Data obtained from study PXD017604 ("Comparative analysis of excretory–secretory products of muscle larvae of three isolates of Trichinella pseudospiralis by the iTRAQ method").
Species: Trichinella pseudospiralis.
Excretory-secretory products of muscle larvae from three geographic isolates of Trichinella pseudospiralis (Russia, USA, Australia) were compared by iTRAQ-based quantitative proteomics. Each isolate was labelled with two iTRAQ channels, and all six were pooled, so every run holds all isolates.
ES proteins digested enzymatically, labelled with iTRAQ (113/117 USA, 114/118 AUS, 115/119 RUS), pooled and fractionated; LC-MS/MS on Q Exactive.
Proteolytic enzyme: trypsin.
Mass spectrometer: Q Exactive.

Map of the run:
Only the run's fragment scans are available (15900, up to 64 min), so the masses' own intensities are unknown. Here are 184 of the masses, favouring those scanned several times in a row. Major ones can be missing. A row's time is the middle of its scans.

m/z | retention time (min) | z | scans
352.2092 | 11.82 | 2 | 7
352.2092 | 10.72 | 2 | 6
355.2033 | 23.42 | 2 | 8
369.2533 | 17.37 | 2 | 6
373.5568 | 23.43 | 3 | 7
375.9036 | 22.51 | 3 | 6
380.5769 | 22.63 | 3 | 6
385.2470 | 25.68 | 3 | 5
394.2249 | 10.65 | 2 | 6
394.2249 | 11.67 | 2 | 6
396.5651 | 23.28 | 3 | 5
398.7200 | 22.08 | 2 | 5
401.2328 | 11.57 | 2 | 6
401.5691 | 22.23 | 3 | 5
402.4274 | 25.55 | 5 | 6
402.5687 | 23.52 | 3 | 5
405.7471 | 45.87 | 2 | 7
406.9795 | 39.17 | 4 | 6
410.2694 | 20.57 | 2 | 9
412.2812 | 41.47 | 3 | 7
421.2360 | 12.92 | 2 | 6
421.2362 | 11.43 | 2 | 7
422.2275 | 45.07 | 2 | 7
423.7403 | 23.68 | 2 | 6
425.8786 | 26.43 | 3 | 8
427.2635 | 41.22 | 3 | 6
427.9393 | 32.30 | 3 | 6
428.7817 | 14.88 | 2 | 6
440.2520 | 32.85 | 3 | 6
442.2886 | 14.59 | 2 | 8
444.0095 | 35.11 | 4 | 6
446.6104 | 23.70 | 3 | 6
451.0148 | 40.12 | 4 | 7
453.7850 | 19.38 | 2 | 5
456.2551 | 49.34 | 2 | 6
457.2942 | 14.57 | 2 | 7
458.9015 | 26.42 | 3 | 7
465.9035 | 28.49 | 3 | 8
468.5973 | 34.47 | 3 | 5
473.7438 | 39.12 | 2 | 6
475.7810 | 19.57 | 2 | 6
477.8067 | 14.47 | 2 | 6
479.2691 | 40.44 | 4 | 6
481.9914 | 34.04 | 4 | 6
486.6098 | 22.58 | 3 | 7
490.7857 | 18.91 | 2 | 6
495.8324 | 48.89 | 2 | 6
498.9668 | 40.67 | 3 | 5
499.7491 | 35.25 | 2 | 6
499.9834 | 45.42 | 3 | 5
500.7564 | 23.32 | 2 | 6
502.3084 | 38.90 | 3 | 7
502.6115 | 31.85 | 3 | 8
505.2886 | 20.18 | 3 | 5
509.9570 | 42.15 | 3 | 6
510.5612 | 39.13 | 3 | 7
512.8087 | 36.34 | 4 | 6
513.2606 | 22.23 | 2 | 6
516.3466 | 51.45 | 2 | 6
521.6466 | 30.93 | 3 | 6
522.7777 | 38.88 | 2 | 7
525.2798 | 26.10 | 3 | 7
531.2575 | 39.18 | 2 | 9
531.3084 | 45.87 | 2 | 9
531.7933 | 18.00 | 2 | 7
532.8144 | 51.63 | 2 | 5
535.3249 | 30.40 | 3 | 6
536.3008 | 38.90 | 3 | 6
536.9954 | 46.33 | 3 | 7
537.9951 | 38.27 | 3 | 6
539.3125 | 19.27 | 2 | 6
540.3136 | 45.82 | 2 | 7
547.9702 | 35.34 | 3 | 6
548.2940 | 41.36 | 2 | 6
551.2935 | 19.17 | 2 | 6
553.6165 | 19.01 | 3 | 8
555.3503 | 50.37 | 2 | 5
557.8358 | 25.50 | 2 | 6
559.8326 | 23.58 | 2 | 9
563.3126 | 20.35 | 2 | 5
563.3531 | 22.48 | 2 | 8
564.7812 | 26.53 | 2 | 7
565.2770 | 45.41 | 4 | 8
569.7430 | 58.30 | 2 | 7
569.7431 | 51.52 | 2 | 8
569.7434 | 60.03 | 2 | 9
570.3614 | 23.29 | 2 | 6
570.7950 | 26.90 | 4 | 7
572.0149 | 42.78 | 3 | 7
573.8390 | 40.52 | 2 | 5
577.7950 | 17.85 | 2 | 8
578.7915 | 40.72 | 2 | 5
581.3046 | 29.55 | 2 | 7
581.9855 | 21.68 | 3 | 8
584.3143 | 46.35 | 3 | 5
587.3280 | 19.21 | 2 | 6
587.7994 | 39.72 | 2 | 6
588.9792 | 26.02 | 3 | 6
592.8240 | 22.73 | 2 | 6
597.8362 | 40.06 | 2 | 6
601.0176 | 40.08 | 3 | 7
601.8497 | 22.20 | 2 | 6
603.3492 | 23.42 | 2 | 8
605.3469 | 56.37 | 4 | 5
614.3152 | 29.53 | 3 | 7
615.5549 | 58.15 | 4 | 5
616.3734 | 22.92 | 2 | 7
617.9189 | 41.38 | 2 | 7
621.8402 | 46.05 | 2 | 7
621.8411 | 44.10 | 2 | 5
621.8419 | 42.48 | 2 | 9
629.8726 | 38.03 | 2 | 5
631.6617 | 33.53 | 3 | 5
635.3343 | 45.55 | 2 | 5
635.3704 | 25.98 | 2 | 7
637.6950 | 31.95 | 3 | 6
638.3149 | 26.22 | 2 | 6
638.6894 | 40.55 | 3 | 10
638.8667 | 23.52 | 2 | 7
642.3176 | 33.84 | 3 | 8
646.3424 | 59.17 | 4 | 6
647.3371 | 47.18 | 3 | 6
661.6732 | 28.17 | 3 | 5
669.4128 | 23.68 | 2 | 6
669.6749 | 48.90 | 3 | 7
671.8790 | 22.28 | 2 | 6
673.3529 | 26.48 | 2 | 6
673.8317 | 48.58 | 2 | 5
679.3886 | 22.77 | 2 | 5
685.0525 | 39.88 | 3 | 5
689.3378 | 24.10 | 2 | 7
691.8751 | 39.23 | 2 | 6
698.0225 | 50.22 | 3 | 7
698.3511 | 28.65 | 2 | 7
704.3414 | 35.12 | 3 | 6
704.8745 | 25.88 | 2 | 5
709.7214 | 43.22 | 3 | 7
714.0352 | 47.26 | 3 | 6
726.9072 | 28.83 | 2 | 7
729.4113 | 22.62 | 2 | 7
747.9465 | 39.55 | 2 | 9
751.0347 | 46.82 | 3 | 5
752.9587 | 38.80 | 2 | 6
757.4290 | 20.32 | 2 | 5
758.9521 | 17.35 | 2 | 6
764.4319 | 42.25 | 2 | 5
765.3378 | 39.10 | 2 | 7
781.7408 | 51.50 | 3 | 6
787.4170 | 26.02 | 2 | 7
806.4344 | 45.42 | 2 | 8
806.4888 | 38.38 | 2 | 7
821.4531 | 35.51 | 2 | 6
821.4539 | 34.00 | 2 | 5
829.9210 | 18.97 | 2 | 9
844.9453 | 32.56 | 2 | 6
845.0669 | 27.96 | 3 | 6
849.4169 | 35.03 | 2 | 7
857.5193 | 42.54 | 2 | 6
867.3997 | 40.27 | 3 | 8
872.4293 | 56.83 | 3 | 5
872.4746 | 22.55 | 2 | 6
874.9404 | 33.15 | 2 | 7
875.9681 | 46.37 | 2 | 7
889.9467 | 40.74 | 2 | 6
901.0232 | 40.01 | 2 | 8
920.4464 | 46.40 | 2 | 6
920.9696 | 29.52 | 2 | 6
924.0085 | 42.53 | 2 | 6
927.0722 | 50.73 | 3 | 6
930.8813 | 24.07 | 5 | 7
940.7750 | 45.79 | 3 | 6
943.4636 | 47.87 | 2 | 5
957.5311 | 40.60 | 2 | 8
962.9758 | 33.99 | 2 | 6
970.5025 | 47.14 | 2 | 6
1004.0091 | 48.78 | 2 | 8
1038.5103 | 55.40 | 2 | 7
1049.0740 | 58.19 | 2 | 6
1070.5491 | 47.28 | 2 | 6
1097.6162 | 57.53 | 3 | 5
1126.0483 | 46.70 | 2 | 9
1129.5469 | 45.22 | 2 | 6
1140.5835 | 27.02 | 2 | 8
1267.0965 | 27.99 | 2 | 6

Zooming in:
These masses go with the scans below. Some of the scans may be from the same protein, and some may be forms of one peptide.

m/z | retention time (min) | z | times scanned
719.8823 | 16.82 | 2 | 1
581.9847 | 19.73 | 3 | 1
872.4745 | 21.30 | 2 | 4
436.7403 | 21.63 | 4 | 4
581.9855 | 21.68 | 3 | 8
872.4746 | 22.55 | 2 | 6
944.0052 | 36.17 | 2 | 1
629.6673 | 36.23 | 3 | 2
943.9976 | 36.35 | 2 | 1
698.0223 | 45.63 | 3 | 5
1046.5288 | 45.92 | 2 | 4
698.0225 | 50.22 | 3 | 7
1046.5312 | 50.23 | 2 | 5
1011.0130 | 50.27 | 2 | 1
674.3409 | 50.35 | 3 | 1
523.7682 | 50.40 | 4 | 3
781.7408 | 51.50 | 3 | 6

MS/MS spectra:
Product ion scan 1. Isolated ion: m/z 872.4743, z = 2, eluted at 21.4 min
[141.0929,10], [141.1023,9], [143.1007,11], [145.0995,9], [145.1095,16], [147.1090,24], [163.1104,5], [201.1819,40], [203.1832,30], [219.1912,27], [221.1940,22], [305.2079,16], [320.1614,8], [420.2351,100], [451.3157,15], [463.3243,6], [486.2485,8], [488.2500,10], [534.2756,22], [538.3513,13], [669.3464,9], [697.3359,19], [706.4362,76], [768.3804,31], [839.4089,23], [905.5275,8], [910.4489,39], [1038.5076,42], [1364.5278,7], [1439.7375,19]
Candidate: [+304.2054]-N[+0.9840]NYAAAQPASK[+304.2054]
How sure: 98%
Peak assignments:
305.2079 → tag ion
420.2351 → b1
451.3157 → y1
534.2756 → b2
538.3513 → y2
669.3464 → a3
697.3359 → b3
706.4362 → y4
768.3804 → b4
839.4089 → b5
905.5275 → y6
910.4489 → b6
1038.5076 → b7

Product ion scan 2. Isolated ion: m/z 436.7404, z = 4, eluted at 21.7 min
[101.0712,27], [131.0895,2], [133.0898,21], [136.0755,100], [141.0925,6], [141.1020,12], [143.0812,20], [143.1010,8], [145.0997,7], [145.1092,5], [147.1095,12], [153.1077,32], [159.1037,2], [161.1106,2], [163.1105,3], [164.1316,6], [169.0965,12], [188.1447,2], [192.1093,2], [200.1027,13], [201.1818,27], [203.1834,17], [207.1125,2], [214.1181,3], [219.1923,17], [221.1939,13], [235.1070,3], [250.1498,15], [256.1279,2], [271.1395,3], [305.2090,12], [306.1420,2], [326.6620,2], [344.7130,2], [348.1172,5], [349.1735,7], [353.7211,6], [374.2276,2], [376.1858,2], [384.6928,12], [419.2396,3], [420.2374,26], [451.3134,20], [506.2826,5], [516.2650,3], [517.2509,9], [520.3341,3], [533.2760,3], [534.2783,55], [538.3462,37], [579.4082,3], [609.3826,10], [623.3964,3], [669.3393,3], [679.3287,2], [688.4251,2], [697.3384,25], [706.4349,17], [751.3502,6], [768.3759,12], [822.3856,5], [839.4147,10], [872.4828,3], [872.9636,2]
Same neutral mass as scan 1, at another charge and at about the same time. Shared peaks include scan 1's b1, b2, b3, b4, b5, y1, y2 and y4.
Candidate: [+304.2054]-N[+0.9840]NYAAAQPASK[+304.2054]
How sure: 90%
Not ruled out: [+304.2054]-NN[+0.9840]YAAAQPASK[+304.2054] 10%
The site of the modification is ambiguous.
Peak assignments (best match):
101.0712 → imm(Q)
136.0755 → imm(Y)
141.1020 → internal PA-CO
143.0812 → internal AA
169.0965 → internal PA
200.1027 → internal AQ
207.1125 → internal YA-CO
214.1181 → internal AAA
235.1070 → internal YA
256.1279 → internal PAS
271.1395 → internal AAQ
305.2090 → tag ion
306.1420 → internal YAA
344.7130 → y4-H2O 2+
353.7211 → y4 2+
420.2374 → b1
451.3134 → y1
506.2826 → a2
516.2650 → b2-H2O
517.2509 → b2-NH3
520.3341 → y2-H2O
534.2783 → b2
538.3462 → y2
609.3826 → y3
669.3393 → a3
679.3287 → b3-H2O
688.4251 → y4-H2O
697.3384 → b3
706.4349 → y4
751.3502 → b4-NH3
768.3759 → b4
822.3856 → b5-NH3
839.4147 → b5

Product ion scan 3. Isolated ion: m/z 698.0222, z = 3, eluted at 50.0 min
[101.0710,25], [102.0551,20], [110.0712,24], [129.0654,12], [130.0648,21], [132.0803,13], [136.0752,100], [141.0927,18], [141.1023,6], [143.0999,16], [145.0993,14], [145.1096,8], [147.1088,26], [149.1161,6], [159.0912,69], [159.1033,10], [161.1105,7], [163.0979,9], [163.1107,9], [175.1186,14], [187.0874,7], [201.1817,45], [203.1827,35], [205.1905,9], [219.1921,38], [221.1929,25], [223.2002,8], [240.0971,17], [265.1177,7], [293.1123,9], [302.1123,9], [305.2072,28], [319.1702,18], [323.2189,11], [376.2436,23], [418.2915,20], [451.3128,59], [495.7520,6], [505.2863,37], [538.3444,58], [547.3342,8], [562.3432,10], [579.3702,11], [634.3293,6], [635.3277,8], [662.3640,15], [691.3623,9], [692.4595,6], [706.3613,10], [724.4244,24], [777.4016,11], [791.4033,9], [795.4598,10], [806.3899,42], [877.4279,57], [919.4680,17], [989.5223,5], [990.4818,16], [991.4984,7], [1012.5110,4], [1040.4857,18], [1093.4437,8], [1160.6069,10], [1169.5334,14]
Candidate: [+304.2054]-AEWDAYEQAWSK[+304.2054]
How sure: 99%
Peak assignments:
101.0710 → imm(Q)
102.0551 → imm(E)
136.0752 → imm(Y)
159.0912 → imm(W)
265.1177 → internal YE-CO
293.1123 → internal YE
302.1123 → internal WD
305.2072 → tag ion
376.2436 → b1
451.3128 → y1
505.2863 → b2
538.3444 → y2
691.3623 → b3
724.4244 → y3
795.4598 → y4
806.3899 → b4
877.4279 → b5
1040.4857 → b6
1169.5334 → b7

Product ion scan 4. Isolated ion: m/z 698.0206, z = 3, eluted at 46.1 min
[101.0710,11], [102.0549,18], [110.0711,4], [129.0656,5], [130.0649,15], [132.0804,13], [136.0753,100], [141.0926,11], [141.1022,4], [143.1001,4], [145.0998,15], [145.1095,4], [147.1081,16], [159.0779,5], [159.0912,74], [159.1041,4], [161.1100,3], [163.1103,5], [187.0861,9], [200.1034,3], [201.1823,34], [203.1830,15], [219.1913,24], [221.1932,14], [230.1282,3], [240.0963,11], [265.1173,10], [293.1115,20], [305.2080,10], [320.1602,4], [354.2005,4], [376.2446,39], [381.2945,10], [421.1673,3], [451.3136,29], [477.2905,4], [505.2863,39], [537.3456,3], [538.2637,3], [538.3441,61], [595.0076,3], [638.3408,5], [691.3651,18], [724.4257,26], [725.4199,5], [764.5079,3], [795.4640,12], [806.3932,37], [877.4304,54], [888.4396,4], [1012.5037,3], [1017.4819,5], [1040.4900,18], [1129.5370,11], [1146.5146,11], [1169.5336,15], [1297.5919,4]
The same precursor as scan 3, but 4 min earlier. The peaks in common include that scan's b4, b5, b6, b7, y1, y2, y3 and y4.
Candidate: [+304.2054]-AEWDAYEQAWSK[+304.2054]
How sure: 99%
Peak assignments:
101.0710 → imm(Q)
102.0549 → imm(E)
136.0753 → imm(Y)
159.0912 → imm(W)
200.1034 → internal QA
265.1173 → internal YE-CO
293.1115 → internal YE
305.2080 → tag ion
354.2005 → y3-NH3 2+
376.2446 → b1
421.1673 → internal YEQ
451.3136 → y1
477.2905 → a2
505.2863 → b2
538.3441 → y2
691.3651 → b3
724.4257 → y3
795.4640 → y4
806.3932 → b4
877.4304 → b5
1040.4900 → b6
1169.5336 → b7
1297.5919 → b8

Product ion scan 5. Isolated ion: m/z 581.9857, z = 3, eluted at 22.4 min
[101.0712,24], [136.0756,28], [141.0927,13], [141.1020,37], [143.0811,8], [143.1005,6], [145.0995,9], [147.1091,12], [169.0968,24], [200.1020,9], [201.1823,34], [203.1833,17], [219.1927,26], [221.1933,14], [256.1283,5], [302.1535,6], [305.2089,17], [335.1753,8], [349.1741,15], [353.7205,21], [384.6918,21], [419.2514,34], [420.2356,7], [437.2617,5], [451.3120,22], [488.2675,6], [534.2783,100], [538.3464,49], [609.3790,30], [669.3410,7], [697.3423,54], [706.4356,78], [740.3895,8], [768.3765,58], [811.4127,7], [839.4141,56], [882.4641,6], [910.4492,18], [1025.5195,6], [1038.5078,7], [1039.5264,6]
The same neutral mass as scan 1, in a different charge state. A modification may sit on another residue here, which would move the fragments between the two sites. Recurring here: scan 1's b3, b4, b5, b6, b7, y1, y2 and y4.
Candidate: [+304.2054]-NN[+0.9840]YAAAQPASK[+304.2054]
How sure: 55%
Not ruled out: [+304.2054]-N[+0.9840]NYAAAQPASK[+304.2054] 45%
The site of the modification is ambiguous.
Peak assignments (best match):
101.0712 → imm(Q)
136.0756 → imm(Y)
141.1020 → internal PA-CO
143.0811 → internal AA
169.0968 → internal PA
200.1020 → internal AQ
256.1283 → internal PAS
305.2089 → tag ion
353.7205 → y4 2+
419.2514 → b1
451.3120 → y1
534.2783 → b2
538.3464 → y2
609.3790 → y3
669.3410 → a3
697.3423 → b3
706.4356 → y4
768.3765 → b4
839.4141 → b5
910.4492 → b6
1038.5078 → b7

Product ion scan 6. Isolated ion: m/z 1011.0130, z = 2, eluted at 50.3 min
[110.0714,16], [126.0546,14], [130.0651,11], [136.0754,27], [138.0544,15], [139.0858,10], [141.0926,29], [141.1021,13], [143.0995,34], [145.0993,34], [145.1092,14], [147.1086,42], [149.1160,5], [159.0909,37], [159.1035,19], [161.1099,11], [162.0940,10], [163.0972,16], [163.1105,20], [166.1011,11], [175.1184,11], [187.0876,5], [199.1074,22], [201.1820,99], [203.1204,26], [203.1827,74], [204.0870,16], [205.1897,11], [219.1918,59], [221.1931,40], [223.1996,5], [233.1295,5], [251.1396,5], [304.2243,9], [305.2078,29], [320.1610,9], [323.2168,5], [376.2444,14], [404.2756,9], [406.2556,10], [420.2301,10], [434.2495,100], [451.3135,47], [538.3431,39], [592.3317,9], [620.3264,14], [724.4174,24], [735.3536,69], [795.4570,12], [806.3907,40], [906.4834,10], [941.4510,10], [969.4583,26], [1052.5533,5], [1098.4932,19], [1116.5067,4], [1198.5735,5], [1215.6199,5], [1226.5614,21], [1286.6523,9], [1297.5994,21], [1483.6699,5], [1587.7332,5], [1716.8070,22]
Against scan 4, the neutral mass is about 71.03 Da lighter. Shared peaks include that scan's y1, y2, y3 and y4. Shifted by that mass: that scan's b2 to 434.2495 (b1 here), b3 to 620.3264 (b2 here), b4 to 735.3536 (b3 here), b5 to 806.3907 (b4 here), b6 to 969.4583 (b5 here).
Candidate: [+304.2054]-EWDAYEQAWSK[+304.2054]
How sure: 99%
Peak assignments:
136.0754 → imm(Y)
159.0909 → imm(W)
305.2078 → tag ion
406.2556 → a1
434.2495 → b1
451.3135 → y1
538.3431 → y2
592.3317 → a2
620.3264 → b2
724.4174 → y3
735.3536 → b3
795.4570 → y4
806.3907 → b4
906.4834 → y5-NH3
941.4510 → a5
969.4583 → b5
1052.5533 → y6
1098.4932 → b6
1198.5735 → y7-NH3
1215.6199 → y7
1226.5614 → b7
1286.6523 → y8
1297.5994 → b8
1483.6699 → b9
1587.7332 → y10

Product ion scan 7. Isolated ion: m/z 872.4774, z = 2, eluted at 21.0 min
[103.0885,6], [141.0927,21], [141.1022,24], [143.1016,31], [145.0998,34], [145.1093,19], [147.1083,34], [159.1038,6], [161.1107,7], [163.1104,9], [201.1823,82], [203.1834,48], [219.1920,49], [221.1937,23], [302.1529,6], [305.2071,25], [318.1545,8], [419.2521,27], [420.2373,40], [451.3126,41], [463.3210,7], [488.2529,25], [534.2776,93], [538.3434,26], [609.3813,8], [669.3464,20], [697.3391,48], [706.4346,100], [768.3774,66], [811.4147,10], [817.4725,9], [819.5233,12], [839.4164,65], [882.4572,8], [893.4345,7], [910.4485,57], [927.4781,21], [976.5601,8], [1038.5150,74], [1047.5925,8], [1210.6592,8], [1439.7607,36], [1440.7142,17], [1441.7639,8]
The same precursor as scan 1 and at about the same time. A modification may sit on another residue here, which would move the fragments between the two sites. Shared peaks include that scan's b3, b4, b5, b6, b7, y1, y2 and y4.
Candidate: [+304.2054]-NN[+0.9840]YAAAQPASK[+304.2054]
How sure: 60%
Not ruled out: [+304.2054]-N[+0.9840]NYAAAQPASK[+304.2054] 40%
The site of the modification is ambiguous.
Peak assignments (best match):
305.2071 → tag ion
419.2521 → b1
451.3126 → y1
534.2776 → b2
538.3434 → y2
609.3813 → y3
669.3464 → a3
697.3391 → b3
706.4346 → y4
768.3774 → b4
811.4147 → a5
817.4725 → y5-NH3
839.4164 → b5
882.4572 → a6
893.4345 → b6-NH3
910.4485 → b6
976.5601 → y7
1038.5150 → b7
1047.5925 → y8
1210.6592 → y9

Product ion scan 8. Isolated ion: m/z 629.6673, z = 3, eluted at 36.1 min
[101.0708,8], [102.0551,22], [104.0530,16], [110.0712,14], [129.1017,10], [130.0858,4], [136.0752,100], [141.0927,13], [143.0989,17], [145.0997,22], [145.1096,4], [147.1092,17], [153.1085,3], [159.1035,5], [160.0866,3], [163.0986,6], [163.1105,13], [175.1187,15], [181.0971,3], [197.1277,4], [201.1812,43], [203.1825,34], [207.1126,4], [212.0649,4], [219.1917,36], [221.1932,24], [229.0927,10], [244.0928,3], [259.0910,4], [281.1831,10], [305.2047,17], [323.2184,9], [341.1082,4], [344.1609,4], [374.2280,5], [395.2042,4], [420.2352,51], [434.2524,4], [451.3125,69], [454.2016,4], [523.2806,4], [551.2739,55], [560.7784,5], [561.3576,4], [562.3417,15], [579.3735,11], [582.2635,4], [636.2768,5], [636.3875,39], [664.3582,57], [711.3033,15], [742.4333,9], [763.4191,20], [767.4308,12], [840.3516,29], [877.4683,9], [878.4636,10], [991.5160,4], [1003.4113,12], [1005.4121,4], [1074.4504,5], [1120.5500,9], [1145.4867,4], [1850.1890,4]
Candidate: [+304.2054]-DMIVNNEMGQK[+304.2054]
How sure: 99%
Peak assignments:
101.0708 → imm(Q)
102.0551 → imm(E)
104.0530 → imm(M)
420.2352 → b1
451.3125 → y1
523.2806 → a2
551.2739 → b2
561.3576 → y2-H2O
562.3417 → y2-NH3
579.3735 → y2
636.3875 → y3
664.3582 → b3
763.4191 → b4
767.4308 → y4
877.4683 → b5
878.4636 → y5-H2O
991.5160 → b6
1120.5500 → b7

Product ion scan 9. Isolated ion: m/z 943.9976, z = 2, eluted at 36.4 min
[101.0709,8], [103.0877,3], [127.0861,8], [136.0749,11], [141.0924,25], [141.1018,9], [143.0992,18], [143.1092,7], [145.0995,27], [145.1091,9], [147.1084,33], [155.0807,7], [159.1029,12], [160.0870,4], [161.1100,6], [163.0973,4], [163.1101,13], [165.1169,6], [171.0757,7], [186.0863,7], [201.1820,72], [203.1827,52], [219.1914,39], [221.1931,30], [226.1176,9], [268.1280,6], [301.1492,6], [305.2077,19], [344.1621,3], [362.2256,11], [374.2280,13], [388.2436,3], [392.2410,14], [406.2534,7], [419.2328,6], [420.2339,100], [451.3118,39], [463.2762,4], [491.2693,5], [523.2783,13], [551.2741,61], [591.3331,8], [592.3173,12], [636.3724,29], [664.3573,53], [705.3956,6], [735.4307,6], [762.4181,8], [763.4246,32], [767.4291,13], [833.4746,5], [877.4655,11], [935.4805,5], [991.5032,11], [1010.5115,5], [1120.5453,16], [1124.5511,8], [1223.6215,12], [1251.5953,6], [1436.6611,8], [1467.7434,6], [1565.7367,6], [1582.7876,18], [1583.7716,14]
Same neutral mass as scan 8, in a different charge state and at about the same time. Recurring here: that scan's b2, b3, b4, b5, b6, b7, y1 and y4.
Candidate: [+304.2054]-DMIVNNEMGQK[+304.2054]
How sure: 99%
Peak assignments:
101.0709 → imm(Q)
186.0863 → internal GQ
305.2077 → tag ion
392.2410 → a1
420.2339 → b1
451.3118 → y1
523.2783 → a2
551.2741 → b2
664.3573 → b3
735.4307 → a4
763.4246 → b4
767.4291 → y4
877.4655 → b5
935.4805 → precursor-NH3 2+
991.5032 → b6
1010.5115 → y6
1120.5453 → b7
1124.5511 → y7
1223.6215 → y8
1251.5953 → b8
1436.6611 → b10
1467.7434 → y10

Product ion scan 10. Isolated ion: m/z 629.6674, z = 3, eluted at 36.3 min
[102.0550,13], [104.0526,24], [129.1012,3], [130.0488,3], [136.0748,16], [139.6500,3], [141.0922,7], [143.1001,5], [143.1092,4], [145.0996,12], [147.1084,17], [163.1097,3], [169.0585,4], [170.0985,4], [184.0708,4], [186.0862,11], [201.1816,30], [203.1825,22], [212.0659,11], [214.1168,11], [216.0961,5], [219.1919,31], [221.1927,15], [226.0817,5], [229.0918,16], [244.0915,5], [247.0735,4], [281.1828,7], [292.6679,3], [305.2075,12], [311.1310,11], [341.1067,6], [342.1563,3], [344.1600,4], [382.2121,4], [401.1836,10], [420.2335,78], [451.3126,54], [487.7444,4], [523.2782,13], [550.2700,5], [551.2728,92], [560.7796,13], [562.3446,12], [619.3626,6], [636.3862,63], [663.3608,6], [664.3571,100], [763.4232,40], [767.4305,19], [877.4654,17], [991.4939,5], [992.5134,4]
Same neutral mass as scan 9, in a different charge state and at about the same time. The peaks in common include that scan's b1, b2, b3, b4, b5, y1 and y4.
Candidate: [+304.2054]-DMIVNNEMGQK[+304.2054]
How sure: 99%
Peak assignments:
102.0550 → imm(E)
104.0526 → imm(M)
186.0862 → internal GQ
214.1168 → internal VN
216.0961 → internal NE-CO
226.0817 → internal NE-H2O
229.0918 → internal NN
244.0915 → internal NE
305.2075 → tag ion
420.2335 → b1
451.3126 → y1
523.2782 → a2
551.2728 → b2
562.3446 → y2-NH3
619.3626 → y3-NH3
636.3862 → y3
664.3571 → b3
763.4232 → b4
767.4305 → y4
877.4654 → b5

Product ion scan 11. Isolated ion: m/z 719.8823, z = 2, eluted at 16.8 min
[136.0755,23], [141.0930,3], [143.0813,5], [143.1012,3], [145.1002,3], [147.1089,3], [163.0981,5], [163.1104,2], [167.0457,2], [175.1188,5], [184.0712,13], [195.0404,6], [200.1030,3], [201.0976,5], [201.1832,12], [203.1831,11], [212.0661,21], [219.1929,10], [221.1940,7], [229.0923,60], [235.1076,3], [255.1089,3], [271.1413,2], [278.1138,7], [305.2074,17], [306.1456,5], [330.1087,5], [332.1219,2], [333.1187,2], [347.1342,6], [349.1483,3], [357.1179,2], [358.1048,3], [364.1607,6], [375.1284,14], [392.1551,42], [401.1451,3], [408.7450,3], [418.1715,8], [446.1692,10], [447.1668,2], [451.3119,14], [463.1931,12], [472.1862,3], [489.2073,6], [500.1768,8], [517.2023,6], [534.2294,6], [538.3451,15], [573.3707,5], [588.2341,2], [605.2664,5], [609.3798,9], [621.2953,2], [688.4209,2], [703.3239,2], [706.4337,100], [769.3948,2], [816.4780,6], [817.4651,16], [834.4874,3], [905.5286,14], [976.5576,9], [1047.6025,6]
Against scan 2, this peptide measures about 305.18 Da lighter. Shared peaks include that scan's y1, y2, y3 and y4. Moved by the same mass: scan 2's b2 to 229.0923, b3 to 392.1551, b4 to 463.1931, b5 to 534.2294.
Candidate: NNYAAAQPASK[+304.2054]
How sure: 99%
Peak assignments:
136.0755 → imm(Y)
143.0813 → internal AA
200.1030 → internal AQ
201.0976 → a2
212.0661 → b2-NH3
229.0923 → b2
235.1076 → internal YA
278.1138 → internal NY
305.2074 → tag ion
349.1483 → internal NYA
364.1607 → a3
375.1284 → b3-NH3
392.1551 → b3
408.7450 → y5-H2O 2+
446.1692 → b4-NH3
451.3119 → y1
463.1931 → b4
517.2023 → b5-NH3
534.2294 → b5
538.3451 → y2
588.2341 → b6-NH3
605.2664 → b6
609.3798 → y3
688.4209 → y4-H2O
706.4337 → y4
816.4780 → y5-H2O
817.4651 → y5-NH3
834.4874 → y5
905.5286 → y6
976.5576 → y7
1047.6025 → y8

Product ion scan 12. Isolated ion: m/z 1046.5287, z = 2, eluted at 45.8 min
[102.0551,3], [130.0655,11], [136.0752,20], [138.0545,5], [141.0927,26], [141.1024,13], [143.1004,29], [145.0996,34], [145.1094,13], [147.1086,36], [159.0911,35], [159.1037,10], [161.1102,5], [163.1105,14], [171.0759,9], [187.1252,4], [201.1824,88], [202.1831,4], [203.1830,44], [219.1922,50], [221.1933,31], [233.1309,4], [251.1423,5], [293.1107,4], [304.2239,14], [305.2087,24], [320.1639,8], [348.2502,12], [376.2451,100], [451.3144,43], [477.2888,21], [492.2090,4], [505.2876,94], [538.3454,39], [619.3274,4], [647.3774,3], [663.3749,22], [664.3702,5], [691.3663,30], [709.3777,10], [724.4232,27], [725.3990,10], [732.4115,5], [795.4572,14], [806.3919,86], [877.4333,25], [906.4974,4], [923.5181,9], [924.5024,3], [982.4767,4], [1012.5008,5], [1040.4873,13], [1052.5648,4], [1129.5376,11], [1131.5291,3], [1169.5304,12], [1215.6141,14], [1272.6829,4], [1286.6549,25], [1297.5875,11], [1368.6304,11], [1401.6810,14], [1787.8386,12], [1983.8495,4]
The same neutral mass as scan 3, in a different charge state, but 4 min earlier. Recurring here: that scan's b4, b5, b6, b7, y1, y2, y3 and y4.
Candidate: [+304.2054]-AEWDAYEQAWSK[+304.2054]
How sure: 99%
Peak assignments:
102.0551 → imm(E)
136.0752 → imm(Y)
159.0911 → imm(W)
293.1107 → internal YE
305.2087 → tag ion
348.2502 → a1
376.2451 → b1
451.3144 → y1
477.2888 → a2
505.2876 → b2
538.3454 → y2
663.3749 → a3
691.3663 → b3
724.4232 → y3
795.4572 → y4
806.3919 → b4
877.4333 → b5
906.4974 → y5-NH3
923.5181 → y5
1012.5008 → a6
1040.4873 → b6
1052.5648 → y6
1169.5304 → b7
1215.6141 → y7
1286.6549 → y8
1297.5875 → b8
1368.6304 → b9
1401.6810 → y9

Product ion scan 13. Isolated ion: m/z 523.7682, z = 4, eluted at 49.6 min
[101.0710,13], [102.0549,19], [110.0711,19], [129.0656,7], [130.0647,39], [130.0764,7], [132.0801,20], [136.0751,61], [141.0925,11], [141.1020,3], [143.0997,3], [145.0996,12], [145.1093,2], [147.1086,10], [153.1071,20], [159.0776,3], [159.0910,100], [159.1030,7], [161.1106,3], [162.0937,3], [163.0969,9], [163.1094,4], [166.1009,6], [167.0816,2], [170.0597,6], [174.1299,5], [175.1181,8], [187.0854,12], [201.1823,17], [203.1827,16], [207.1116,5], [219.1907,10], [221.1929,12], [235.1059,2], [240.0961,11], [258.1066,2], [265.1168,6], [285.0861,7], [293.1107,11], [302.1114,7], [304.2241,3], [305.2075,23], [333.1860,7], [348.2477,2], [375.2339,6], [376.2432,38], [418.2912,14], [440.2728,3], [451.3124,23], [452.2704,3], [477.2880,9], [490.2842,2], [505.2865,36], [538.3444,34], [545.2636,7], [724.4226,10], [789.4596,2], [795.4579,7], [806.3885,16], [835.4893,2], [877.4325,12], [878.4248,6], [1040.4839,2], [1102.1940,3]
The same neutral mass as scan 12, at another charge, but 4 min later. Shared peaks include that scan's b2, b4, b5, b6, y1, y2, y3 and y4.
Candidate: [+304.2054]-AEWDAYEQAWSK[+304.2054]
How sure: 99%
Peak assignments:
101.0710 → imm(Q)
102.0549 → imm(E)
136.0751 → imm(Y)
159.0910 → imm(W)
207.1116 → internal AY-CO
235.1059 → internal AY
240.0961 → internal EQ-H2O
258.1066 → internal EQ
265.1168 → internal YE-CO
293.1107 → internal YE
302.1114 → internal WD
305.2075 → tag ion
348.2477 → a1
376.2432 → b1
451.3124 → y1
477.2880 → a2
505.2865 → b2
538.3444 → y2
724.4226 → y3
795.4579 → y4
806.3885 → b4
877.4325 → b5
1040.4839 → b6

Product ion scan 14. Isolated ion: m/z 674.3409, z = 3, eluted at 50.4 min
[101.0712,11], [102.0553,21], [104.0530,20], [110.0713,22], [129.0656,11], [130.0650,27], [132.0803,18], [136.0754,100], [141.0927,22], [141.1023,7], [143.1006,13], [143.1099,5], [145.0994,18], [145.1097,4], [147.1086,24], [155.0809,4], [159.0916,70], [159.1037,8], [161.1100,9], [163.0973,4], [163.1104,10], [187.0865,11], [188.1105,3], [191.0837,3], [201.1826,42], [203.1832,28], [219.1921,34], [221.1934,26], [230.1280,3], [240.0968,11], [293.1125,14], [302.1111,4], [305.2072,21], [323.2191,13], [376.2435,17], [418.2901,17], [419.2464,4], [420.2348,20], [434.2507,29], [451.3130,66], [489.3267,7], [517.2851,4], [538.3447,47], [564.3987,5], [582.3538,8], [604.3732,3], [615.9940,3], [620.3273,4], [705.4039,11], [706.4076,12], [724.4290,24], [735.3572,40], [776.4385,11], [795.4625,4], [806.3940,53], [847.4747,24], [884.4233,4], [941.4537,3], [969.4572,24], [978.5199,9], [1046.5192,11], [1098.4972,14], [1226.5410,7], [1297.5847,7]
The same neutral mass as scan 6, in a different charge state and at about the same time. Shared peaks include that scan's b5, b6, b7, b8, y1, y2, y3 and y4.
Candidate: [+304.2054]-EWDAYEQAWSK[+304.2054]
How sure: 99%
Peak assignments:
101.0712 → imm(Q)
102.0553 → imm(E)
136.0754 → imm(Y)
159.0916 → imm(W)
293.1125 → internal YE
302.1111 → internal WD
305.2072 → tag ion
434.2507 → b1
451.3130 → y1
538.3447 → y2
620.3273 → b2
706.4076 → y3-H2O
724.4290 → y3
735.3572 → b3
795.4625 → y4
806.3940 → b4
941.4537 → a5
969.4572 → b5
1098.4972 → b6
1226.5410 → b7
1297.5847 → b8

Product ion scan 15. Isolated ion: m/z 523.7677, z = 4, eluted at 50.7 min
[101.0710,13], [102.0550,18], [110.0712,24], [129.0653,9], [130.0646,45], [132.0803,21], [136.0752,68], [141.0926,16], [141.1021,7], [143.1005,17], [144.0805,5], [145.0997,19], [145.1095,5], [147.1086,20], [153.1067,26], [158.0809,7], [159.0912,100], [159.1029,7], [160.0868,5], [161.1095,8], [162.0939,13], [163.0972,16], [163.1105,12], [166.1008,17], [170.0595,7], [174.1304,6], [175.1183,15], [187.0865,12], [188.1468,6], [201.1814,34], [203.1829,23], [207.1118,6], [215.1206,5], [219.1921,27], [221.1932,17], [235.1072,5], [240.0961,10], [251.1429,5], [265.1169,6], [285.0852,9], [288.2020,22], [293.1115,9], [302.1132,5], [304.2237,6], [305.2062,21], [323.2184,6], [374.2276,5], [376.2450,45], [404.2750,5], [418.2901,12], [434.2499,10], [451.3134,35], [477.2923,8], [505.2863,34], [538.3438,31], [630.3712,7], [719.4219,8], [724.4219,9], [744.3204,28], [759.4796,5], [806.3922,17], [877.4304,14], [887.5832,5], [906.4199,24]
Same neutral mass as scan 12, at another charge, but 5 min later. Recurring here: that scan's b1, b2, b4, b5, y1, y2 and y3.
Candidate: [+304.2054]-AEWDAYEQAWSK[+304.2054]
How sure: 99%
Peak assignments:
101.0710 → imm(Q)
102.0550 → imm(E)
136.0752 → imm(Y)
159.0912 → imm(W)
376.2450 → b1
451.3134 → y1
477.2923 → a2
505.2863 → b2
538.3438 → y2
724.4219 → y3
806.3922 → b4
877.4304 → b5

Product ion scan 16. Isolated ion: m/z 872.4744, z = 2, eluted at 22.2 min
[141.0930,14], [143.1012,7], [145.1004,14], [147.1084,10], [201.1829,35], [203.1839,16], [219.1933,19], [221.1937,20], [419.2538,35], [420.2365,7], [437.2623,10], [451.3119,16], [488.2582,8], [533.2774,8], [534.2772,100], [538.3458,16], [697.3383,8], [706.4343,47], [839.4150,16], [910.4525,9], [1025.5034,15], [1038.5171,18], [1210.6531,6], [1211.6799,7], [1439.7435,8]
Same precursor as scan 1. A modification may sit on another residue here, which would move the fragments between the two sites. Recurring here: scan 1's b2, b3, b5, b6, b7, y1, y2 and y4.
Candidate: [+304.2054]-NN[+0.9840]YAAAQPASK[+304.2054]
How sure: 70%
Not ruled out: [+304.2054]-N[+0.9840]NYAAAQPASK[+304.2054] 30%
The site of the modification is ambiguous.
Peak assignments (best match):
419.2538 → b1
451.3119 → y1
534.2772 → b2
538.3458 → y2
697.3383 → b3
706.4343 → y4
839.4150 → b5
910.4525 → b6
1038.5171 → b7
1210.6531 → y9

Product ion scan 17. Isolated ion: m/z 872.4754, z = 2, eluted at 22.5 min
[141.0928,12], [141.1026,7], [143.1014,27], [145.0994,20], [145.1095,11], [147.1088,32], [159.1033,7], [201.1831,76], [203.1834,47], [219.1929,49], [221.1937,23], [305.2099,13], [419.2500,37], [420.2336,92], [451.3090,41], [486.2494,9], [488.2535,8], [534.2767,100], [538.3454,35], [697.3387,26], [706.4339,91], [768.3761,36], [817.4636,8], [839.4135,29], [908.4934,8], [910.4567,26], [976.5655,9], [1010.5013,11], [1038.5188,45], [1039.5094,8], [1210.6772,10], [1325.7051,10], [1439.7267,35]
Same precursor as scan 1. A modification may sit on another residue here, which would move the fragments between the two sites. The peaks in common include that scan's b3, b4, b5, b6, b7, y1, y2 and y4.
Candidate: [+304.2054]-NN[+0.9840]YAAAQPASK[+304.2054]
How sure: 80%
Not ruled out: [+304.2054]-N[+0.9840]NYAAAQPASK[+304.2054] 20%
The site of the modification is ambiguous.
Peak assignments (best match):
305.2099 → tag ion
419.2500 → b1
451.3090 → y1
534.2767 → b2
538.3454 → y2
697.3387 → b3
706.4339 → y4
768.3761 → b4
817.4636 → y5-NH3
839.4135 → b5
910.4567 → b6
976.5655 → y7
1038.5188 → b7
1210.6772 → y9
1325.7051 → y10

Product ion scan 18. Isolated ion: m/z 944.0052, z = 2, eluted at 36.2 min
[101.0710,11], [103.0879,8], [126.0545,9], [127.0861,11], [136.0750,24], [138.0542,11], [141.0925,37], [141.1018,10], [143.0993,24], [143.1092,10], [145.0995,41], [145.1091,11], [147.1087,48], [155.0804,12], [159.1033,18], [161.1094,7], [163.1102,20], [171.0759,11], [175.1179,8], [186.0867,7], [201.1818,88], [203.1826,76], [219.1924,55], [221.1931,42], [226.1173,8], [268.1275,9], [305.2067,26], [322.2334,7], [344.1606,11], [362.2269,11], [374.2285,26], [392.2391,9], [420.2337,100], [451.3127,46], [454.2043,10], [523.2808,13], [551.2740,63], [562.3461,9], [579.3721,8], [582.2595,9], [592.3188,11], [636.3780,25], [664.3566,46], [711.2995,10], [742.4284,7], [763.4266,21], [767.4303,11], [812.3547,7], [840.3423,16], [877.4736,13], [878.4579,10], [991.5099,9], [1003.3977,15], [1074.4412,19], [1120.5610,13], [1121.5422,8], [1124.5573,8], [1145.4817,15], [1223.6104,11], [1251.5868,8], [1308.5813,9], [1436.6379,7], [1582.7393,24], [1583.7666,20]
The same precursor as scan 9 and at about the same time. Recurring here: scan 9's b5, b6, b7, b8, y1, y4, y7 and y8.
Candidate: [+304.2054]-DMIVNNEMGQK[+304.2054]
How sure: 90%
Peak assignments:
101.0710 → imm(Q)
392.2391 → a1
420.2337 → b1
451.3127 → y1
523.2808 → a2
551.2740 → b2
562.3461 → y2-NH3
579.3721 → y2
664.3566 → b3
763.4266 → b4
767.4303 → y4
877.4736 → b5
878.4579 → y5-H2O
991.5099 → b6
1120.5610 → b7
1124.5573 → y7
1223.6104 → y8
1251.5868 → b8

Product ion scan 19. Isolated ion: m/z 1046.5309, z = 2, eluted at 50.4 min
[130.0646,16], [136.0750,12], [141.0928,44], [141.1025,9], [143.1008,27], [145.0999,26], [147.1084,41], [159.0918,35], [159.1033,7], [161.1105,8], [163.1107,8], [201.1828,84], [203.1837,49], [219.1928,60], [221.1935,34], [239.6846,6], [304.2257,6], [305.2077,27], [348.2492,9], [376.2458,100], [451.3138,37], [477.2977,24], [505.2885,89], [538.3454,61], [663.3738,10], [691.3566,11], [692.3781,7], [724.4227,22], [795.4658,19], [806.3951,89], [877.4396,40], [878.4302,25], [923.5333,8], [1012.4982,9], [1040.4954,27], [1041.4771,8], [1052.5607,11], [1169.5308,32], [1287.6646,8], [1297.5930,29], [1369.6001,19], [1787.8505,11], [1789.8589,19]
Same neutral mass as scan 3, in a different charge state and at about the same time. Recurring here: scan 3's b4, b5, b6, b7, y1, y2, y3 and y4.
Candidate: [+304.2054]-AEWDAYEQAWSK[+304.2054]
How sure: 99%
Peak assignments:
136.0750 → imm(Y)
159.0918 → imm(W)
348.2492 → a1
376.2458 → b1
451.3138 → y1
477.2977 → a2
505.2885 → b2
538.3454 → y2
663.3738 → a3
691.3566 → b3
724.4227 → y3
795.4658 → y4
806.3951 → b4
877.4396 → b5
923.5333 → y5
1012.4982 → a6
1040.4954 → b6
1052.5607 → y6
1169.5308 → b7
1297.5930 → b8

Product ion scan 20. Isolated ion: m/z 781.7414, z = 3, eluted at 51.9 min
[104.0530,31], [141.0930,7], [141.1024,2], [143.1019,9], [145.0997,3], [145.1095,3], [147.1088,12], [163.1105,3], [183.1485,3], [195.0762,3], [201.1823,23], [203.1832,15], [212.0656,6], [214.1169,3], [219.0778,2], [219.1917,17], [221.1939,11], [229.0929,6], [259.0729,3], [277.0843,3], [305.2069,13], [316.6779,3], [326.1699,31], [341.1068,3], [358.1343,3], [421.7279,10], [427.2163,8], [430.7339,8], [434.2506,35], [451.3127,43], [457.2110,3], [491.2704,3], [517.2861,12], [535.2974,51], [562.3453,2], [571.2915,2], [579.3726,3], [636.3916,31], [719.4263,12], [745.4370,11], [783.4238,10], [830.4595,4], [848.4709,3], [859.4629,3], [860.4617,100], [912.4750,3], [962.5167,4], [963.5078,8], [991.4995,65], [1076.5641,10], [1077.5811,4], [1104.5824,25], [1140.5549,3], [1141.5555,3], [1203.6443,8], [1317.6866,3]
Relative to scan 8, the neutral mass is about 456.22 Da heavier. Recurring here: scan 8's y1, y2 and y3.
Candidate: [+304.2054]-ETPLDMIVNNEM[+15.9949]GQK[+304.2054]
How sure: 99%
Peak assignments:
104.0530 → imm(M)
214.1169 → internal VN
229.0929 → internal NN
259.0729 → internal EM[+15.9949]-H2O
277.0843 → internal EM[+15.9949]
326.1699 → internal PLD
358.1343 → internal NNE
427.2163 → internal TPLD
434.2506 → b1
451.3127 → y1
457.2110 → internal PLDM
517.2861 → b2-H2O
535.2974 → b2
562.3453 → y2-NH3
571.2915 → y12 3+
579.3726 → y2
636.3916 → y3
719.4263 → y4-CH4SO
745.4370 → b4
783.4238 → y4
848.4709 → y5-CH4SO
860.4617 → b5
912.4750 → y5
962.5167 → y6-CH4SO
963.5078 → a6
991.4995 → b6
1104.5824 → b7
1140.5549 → y7
1141.5555 → y7 isotope
1203.6443 → b8
1317.6866 → b9

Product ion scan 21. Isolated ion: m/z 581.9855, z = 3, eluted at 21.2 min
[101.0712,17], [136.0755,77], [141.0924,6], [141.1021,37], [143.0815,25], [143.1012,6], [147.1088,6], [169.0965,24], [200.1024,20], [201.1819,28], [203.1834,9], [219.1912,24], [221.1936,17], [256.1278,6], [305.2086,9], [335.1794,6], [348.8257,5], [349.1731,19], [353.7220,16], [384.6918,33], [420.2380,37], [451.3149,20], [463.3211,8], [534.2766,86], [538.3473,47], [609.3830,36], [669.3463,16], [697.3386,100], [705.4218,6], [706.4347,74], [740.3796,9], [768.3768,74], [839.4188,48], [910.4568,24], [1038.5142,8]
Same neutral mass as scan 1, at another charge and at about the same time. The peaks in common include scan 1's b3, b4, b5, b6, b7, y1, y2 and y4.
Candidate: [+304.2054]-N[+0.9840]NYAAAQPASK[+304.2054]
How sure: 95%
Peak assignments:
101.0712 → imm(Q)
136.0755 → imm(Y)
141.1021 → internal PA-CO
143.0815 → internal AA
169.0965 → internal PA
200.1024 → internal AQ
256.1278 → internal PAS
305.2086 → tag ion
353.7220 → y4 2+
420.2380 → b1
451.3149 → y1
534.2766 → b2
538.3473 → y2
609.3830 → y3
669.3463 → a3
697.3386 → b3
706.4347 → y4
740.3796 → a4
768.3768 → b4
839.4188 → b5
910.4568 → b6
1038.5142 → b7

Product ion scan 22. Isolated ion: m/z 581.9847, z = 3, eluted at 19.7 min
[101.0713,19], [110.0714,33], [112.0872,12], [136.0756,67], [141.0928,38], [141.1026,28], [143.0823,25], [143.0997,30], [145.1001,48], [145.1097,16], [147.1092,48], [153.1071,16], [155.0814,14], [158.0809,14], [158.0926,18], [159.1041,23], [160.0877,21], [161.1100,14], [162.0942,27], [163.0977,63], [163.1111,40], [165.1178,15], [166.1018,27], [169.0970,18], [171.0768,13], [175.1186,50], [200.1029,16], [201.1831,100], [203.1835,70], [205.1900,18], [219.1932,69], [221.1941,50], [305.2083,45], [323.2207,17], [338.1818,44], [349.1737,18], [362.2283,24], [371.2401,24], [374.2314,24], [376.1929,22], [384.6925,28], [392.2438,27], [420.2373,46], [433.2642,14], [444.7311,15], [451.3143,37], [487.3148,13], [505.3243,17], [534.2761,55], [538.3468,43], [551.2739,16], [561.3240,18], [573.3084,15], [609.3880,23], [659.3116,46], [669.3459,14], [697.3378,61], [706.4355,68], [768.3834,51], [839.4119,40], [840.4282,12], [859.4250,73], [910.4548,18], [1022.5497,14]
Same neutral mass as scan 2, at another charge, but 2 min earlier. The peaks in common include scan 2's b2, b3, b4, b5, y1, y2, y3 and y4.
Candidate: [+304.2054]-N[+0.9840]NYAAAQPASK[+304.2054]
How sure: 95%
Peak assignments:
101.0713 → imm(Q)
136.0756 → imm(Y)
305.2083 → tag ion
392.2438 → a1
420.2373 → b1
451.3143 → y1
534.2761 → b2
538.3468 → y2
609.3880 → y3
669.3459 → a3
697.3378 → b3
706.4355 → y4
768.3834 → b4
839.4119 → b5
910.4548 → b6

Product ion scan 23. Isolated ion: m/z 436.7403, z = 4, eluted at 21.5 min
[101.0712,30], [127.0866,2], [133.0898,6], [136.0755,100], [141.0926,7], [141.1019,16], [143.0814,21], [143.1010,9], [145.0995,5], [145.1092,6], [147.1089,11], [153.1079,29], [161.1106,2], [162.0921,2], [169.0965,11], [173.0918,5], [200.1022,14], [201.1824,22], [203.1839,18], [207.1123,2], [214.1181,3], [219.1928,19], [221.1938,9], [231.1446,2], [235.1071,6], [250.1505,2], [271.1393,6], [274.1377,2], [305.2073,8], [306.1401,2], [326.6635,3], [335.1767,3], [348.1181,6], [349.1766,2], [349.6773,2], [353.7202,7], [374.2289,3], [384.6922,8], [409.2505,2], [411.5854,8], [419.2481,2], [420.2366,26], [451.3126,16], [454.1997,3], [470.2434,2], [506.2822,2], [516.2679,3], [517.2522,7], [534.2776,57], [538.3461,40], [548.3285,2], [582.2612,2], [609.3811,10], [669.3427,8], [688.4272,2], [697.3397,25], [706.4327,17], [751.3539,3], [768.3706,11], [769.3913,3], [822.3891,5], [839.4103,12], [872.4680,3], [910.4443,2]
Same neutral mass as scan 22, at another charge, but 2 min later. Shared peaks include that scan's b3, b4, b5, b6, y1, y2, y3 and y4.
Candidate: [+304.2054]-N[+0.9840]NYAAAQPASK[+304.2054]
How sure: 75%
Not ruled out: [+304.2054]-NN[+0.9840]YAAAQPASK[+304.2054] 25%
The site of the modification is ambiguous.
Peak assignments (best match):
101.0712 → imm(Q)
136.0755 → imm(Y)
141.1019 → internal PA-CO
143.0814 → internal AA
169.0965 → internal PA
200.1022 → internal AQ
207.1123 → internal YA-CO
214.1181 → internal AAA
235.1071 → internal YA
271.1393 → internal AAQ
305.2073 → tag ion
306.1401 → internal YAA
353.7202 → y4 2+
420.2366 → b1
451.3126 → y1
506.2822 → a2
516.2679 → b2-H2O
517.2522 → b2-NH3
534.2776 → b2
538.3461 → y2
609.3811 → y3
669.3427 → a3
688.4272 → y4-H2O
697.3397 → b3
706.4327 → y4
751.3539 → b4-NH3
768.3706 → b4
822.3891 → b5-NH3
839.4103 → b5
872.4680 → precursor 2+
910.4443 → b6

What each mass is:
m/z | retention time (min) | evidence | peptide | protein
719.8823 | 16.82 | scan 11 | NNYAAAQPASK[+304.2054] | Uncharacterized protein (A0A0V1E6D1)
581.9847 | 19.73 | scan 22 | [+304.2054]-N[+0.9840]NYAAAQPASK[+304.2054] | Uncharacterized protein (A0A0V1E6D1)
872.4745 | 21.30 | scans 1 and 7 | [+304.2054]-N[+0.9840]NYAAAQPASK[+304.2054] | Uncharacterized protein (A0A0V1E6D1)
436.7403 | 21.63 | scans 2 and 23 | [+304.2054]-N[+0.9840]NYAAAQPASK[+304.2054] (site uncertain) | Uncharacterized protein (A0A0V1E6D1)
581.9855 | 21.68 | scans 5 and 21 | [+304.2054]-N[+0.9840]NYAAAQPASK[+304.2054] | Uncharacterized protein (A0A0V1E6D1)
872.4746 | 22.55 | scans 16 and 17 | [+304.2054]-NN[+0.9840]YAAAQPASK[+304.2054] (site uncertain) | Uncharacterized protein (A0A0V1E6D1)
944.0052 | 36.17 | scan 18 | [+304.2054]-DMIVNNEMGQK[+304.2054] | Uncharacterized protein (A0A0V1E6D1)
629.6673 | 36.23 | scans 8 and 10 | [+304.2054]-DMIVNNEMGQK[+304.2054] | Uncharacterized protein (A0A0V1E6D1)
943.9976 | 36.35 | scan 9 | [+304.2054]-DMIVNNEMGQK[+304.2054] | Uncharacterized protein (A0A0V1E6D1)
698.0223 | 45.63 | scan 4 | [+304.2054]-AEWDAYEQAWSK[+304.2054] | Uncharacterized protein (A0A0V1E6D1)
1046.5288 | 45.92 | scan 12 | [+304.2054]-AEWDAYEQAWSK[+304.2054] | Uncharacterized protein (A0A0V1E6D1)
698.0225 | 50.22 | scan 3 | [+304.2054]-AEWDAYEQAWSK[+304.2054] | Uncharacterized protein (A0A0V1E6D1)
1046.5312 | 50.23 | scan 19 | [+304.2054]-AEWDAYEQAWSK[+304.2054] | Uncharacterized protein (A0A0V1E6D1)
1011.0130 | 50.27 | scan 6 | [+304.2054]-EWDAYEQAWSK[+304.2054] | Uncharacterized protein (A0A0V1E6D1)
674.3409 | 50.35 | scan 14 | [+304.2054]-EWDAYEQAWSK[+304.2054] | Uncharacterized protein (A0A0V1E6D1)
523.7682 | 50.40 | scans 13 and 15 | [+304.2054]-AEWDAYEQAWSK[+304.2054] | Uncharacterized protein (A0A0V1E6D1)
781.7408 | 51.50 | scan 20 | [+304.2054]-ETPLDMIVNNEM[+15.9949]GQK[+304.2054] | Uncharacterized protein (A0A0V1E6D1)

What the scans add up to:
- Scans 1, 2, 3, 4, 5, 6, 7, 8, 9, 10, 11, 12, 13, 14, 15, 16, 17, 18, 19, 20, 21, 22 and 23: 5 peptides of Uncharacterized protein (T4A_10902, A0A0V1E6D1). These scans cover residues 24-38 and 46-68 of its 86 residues.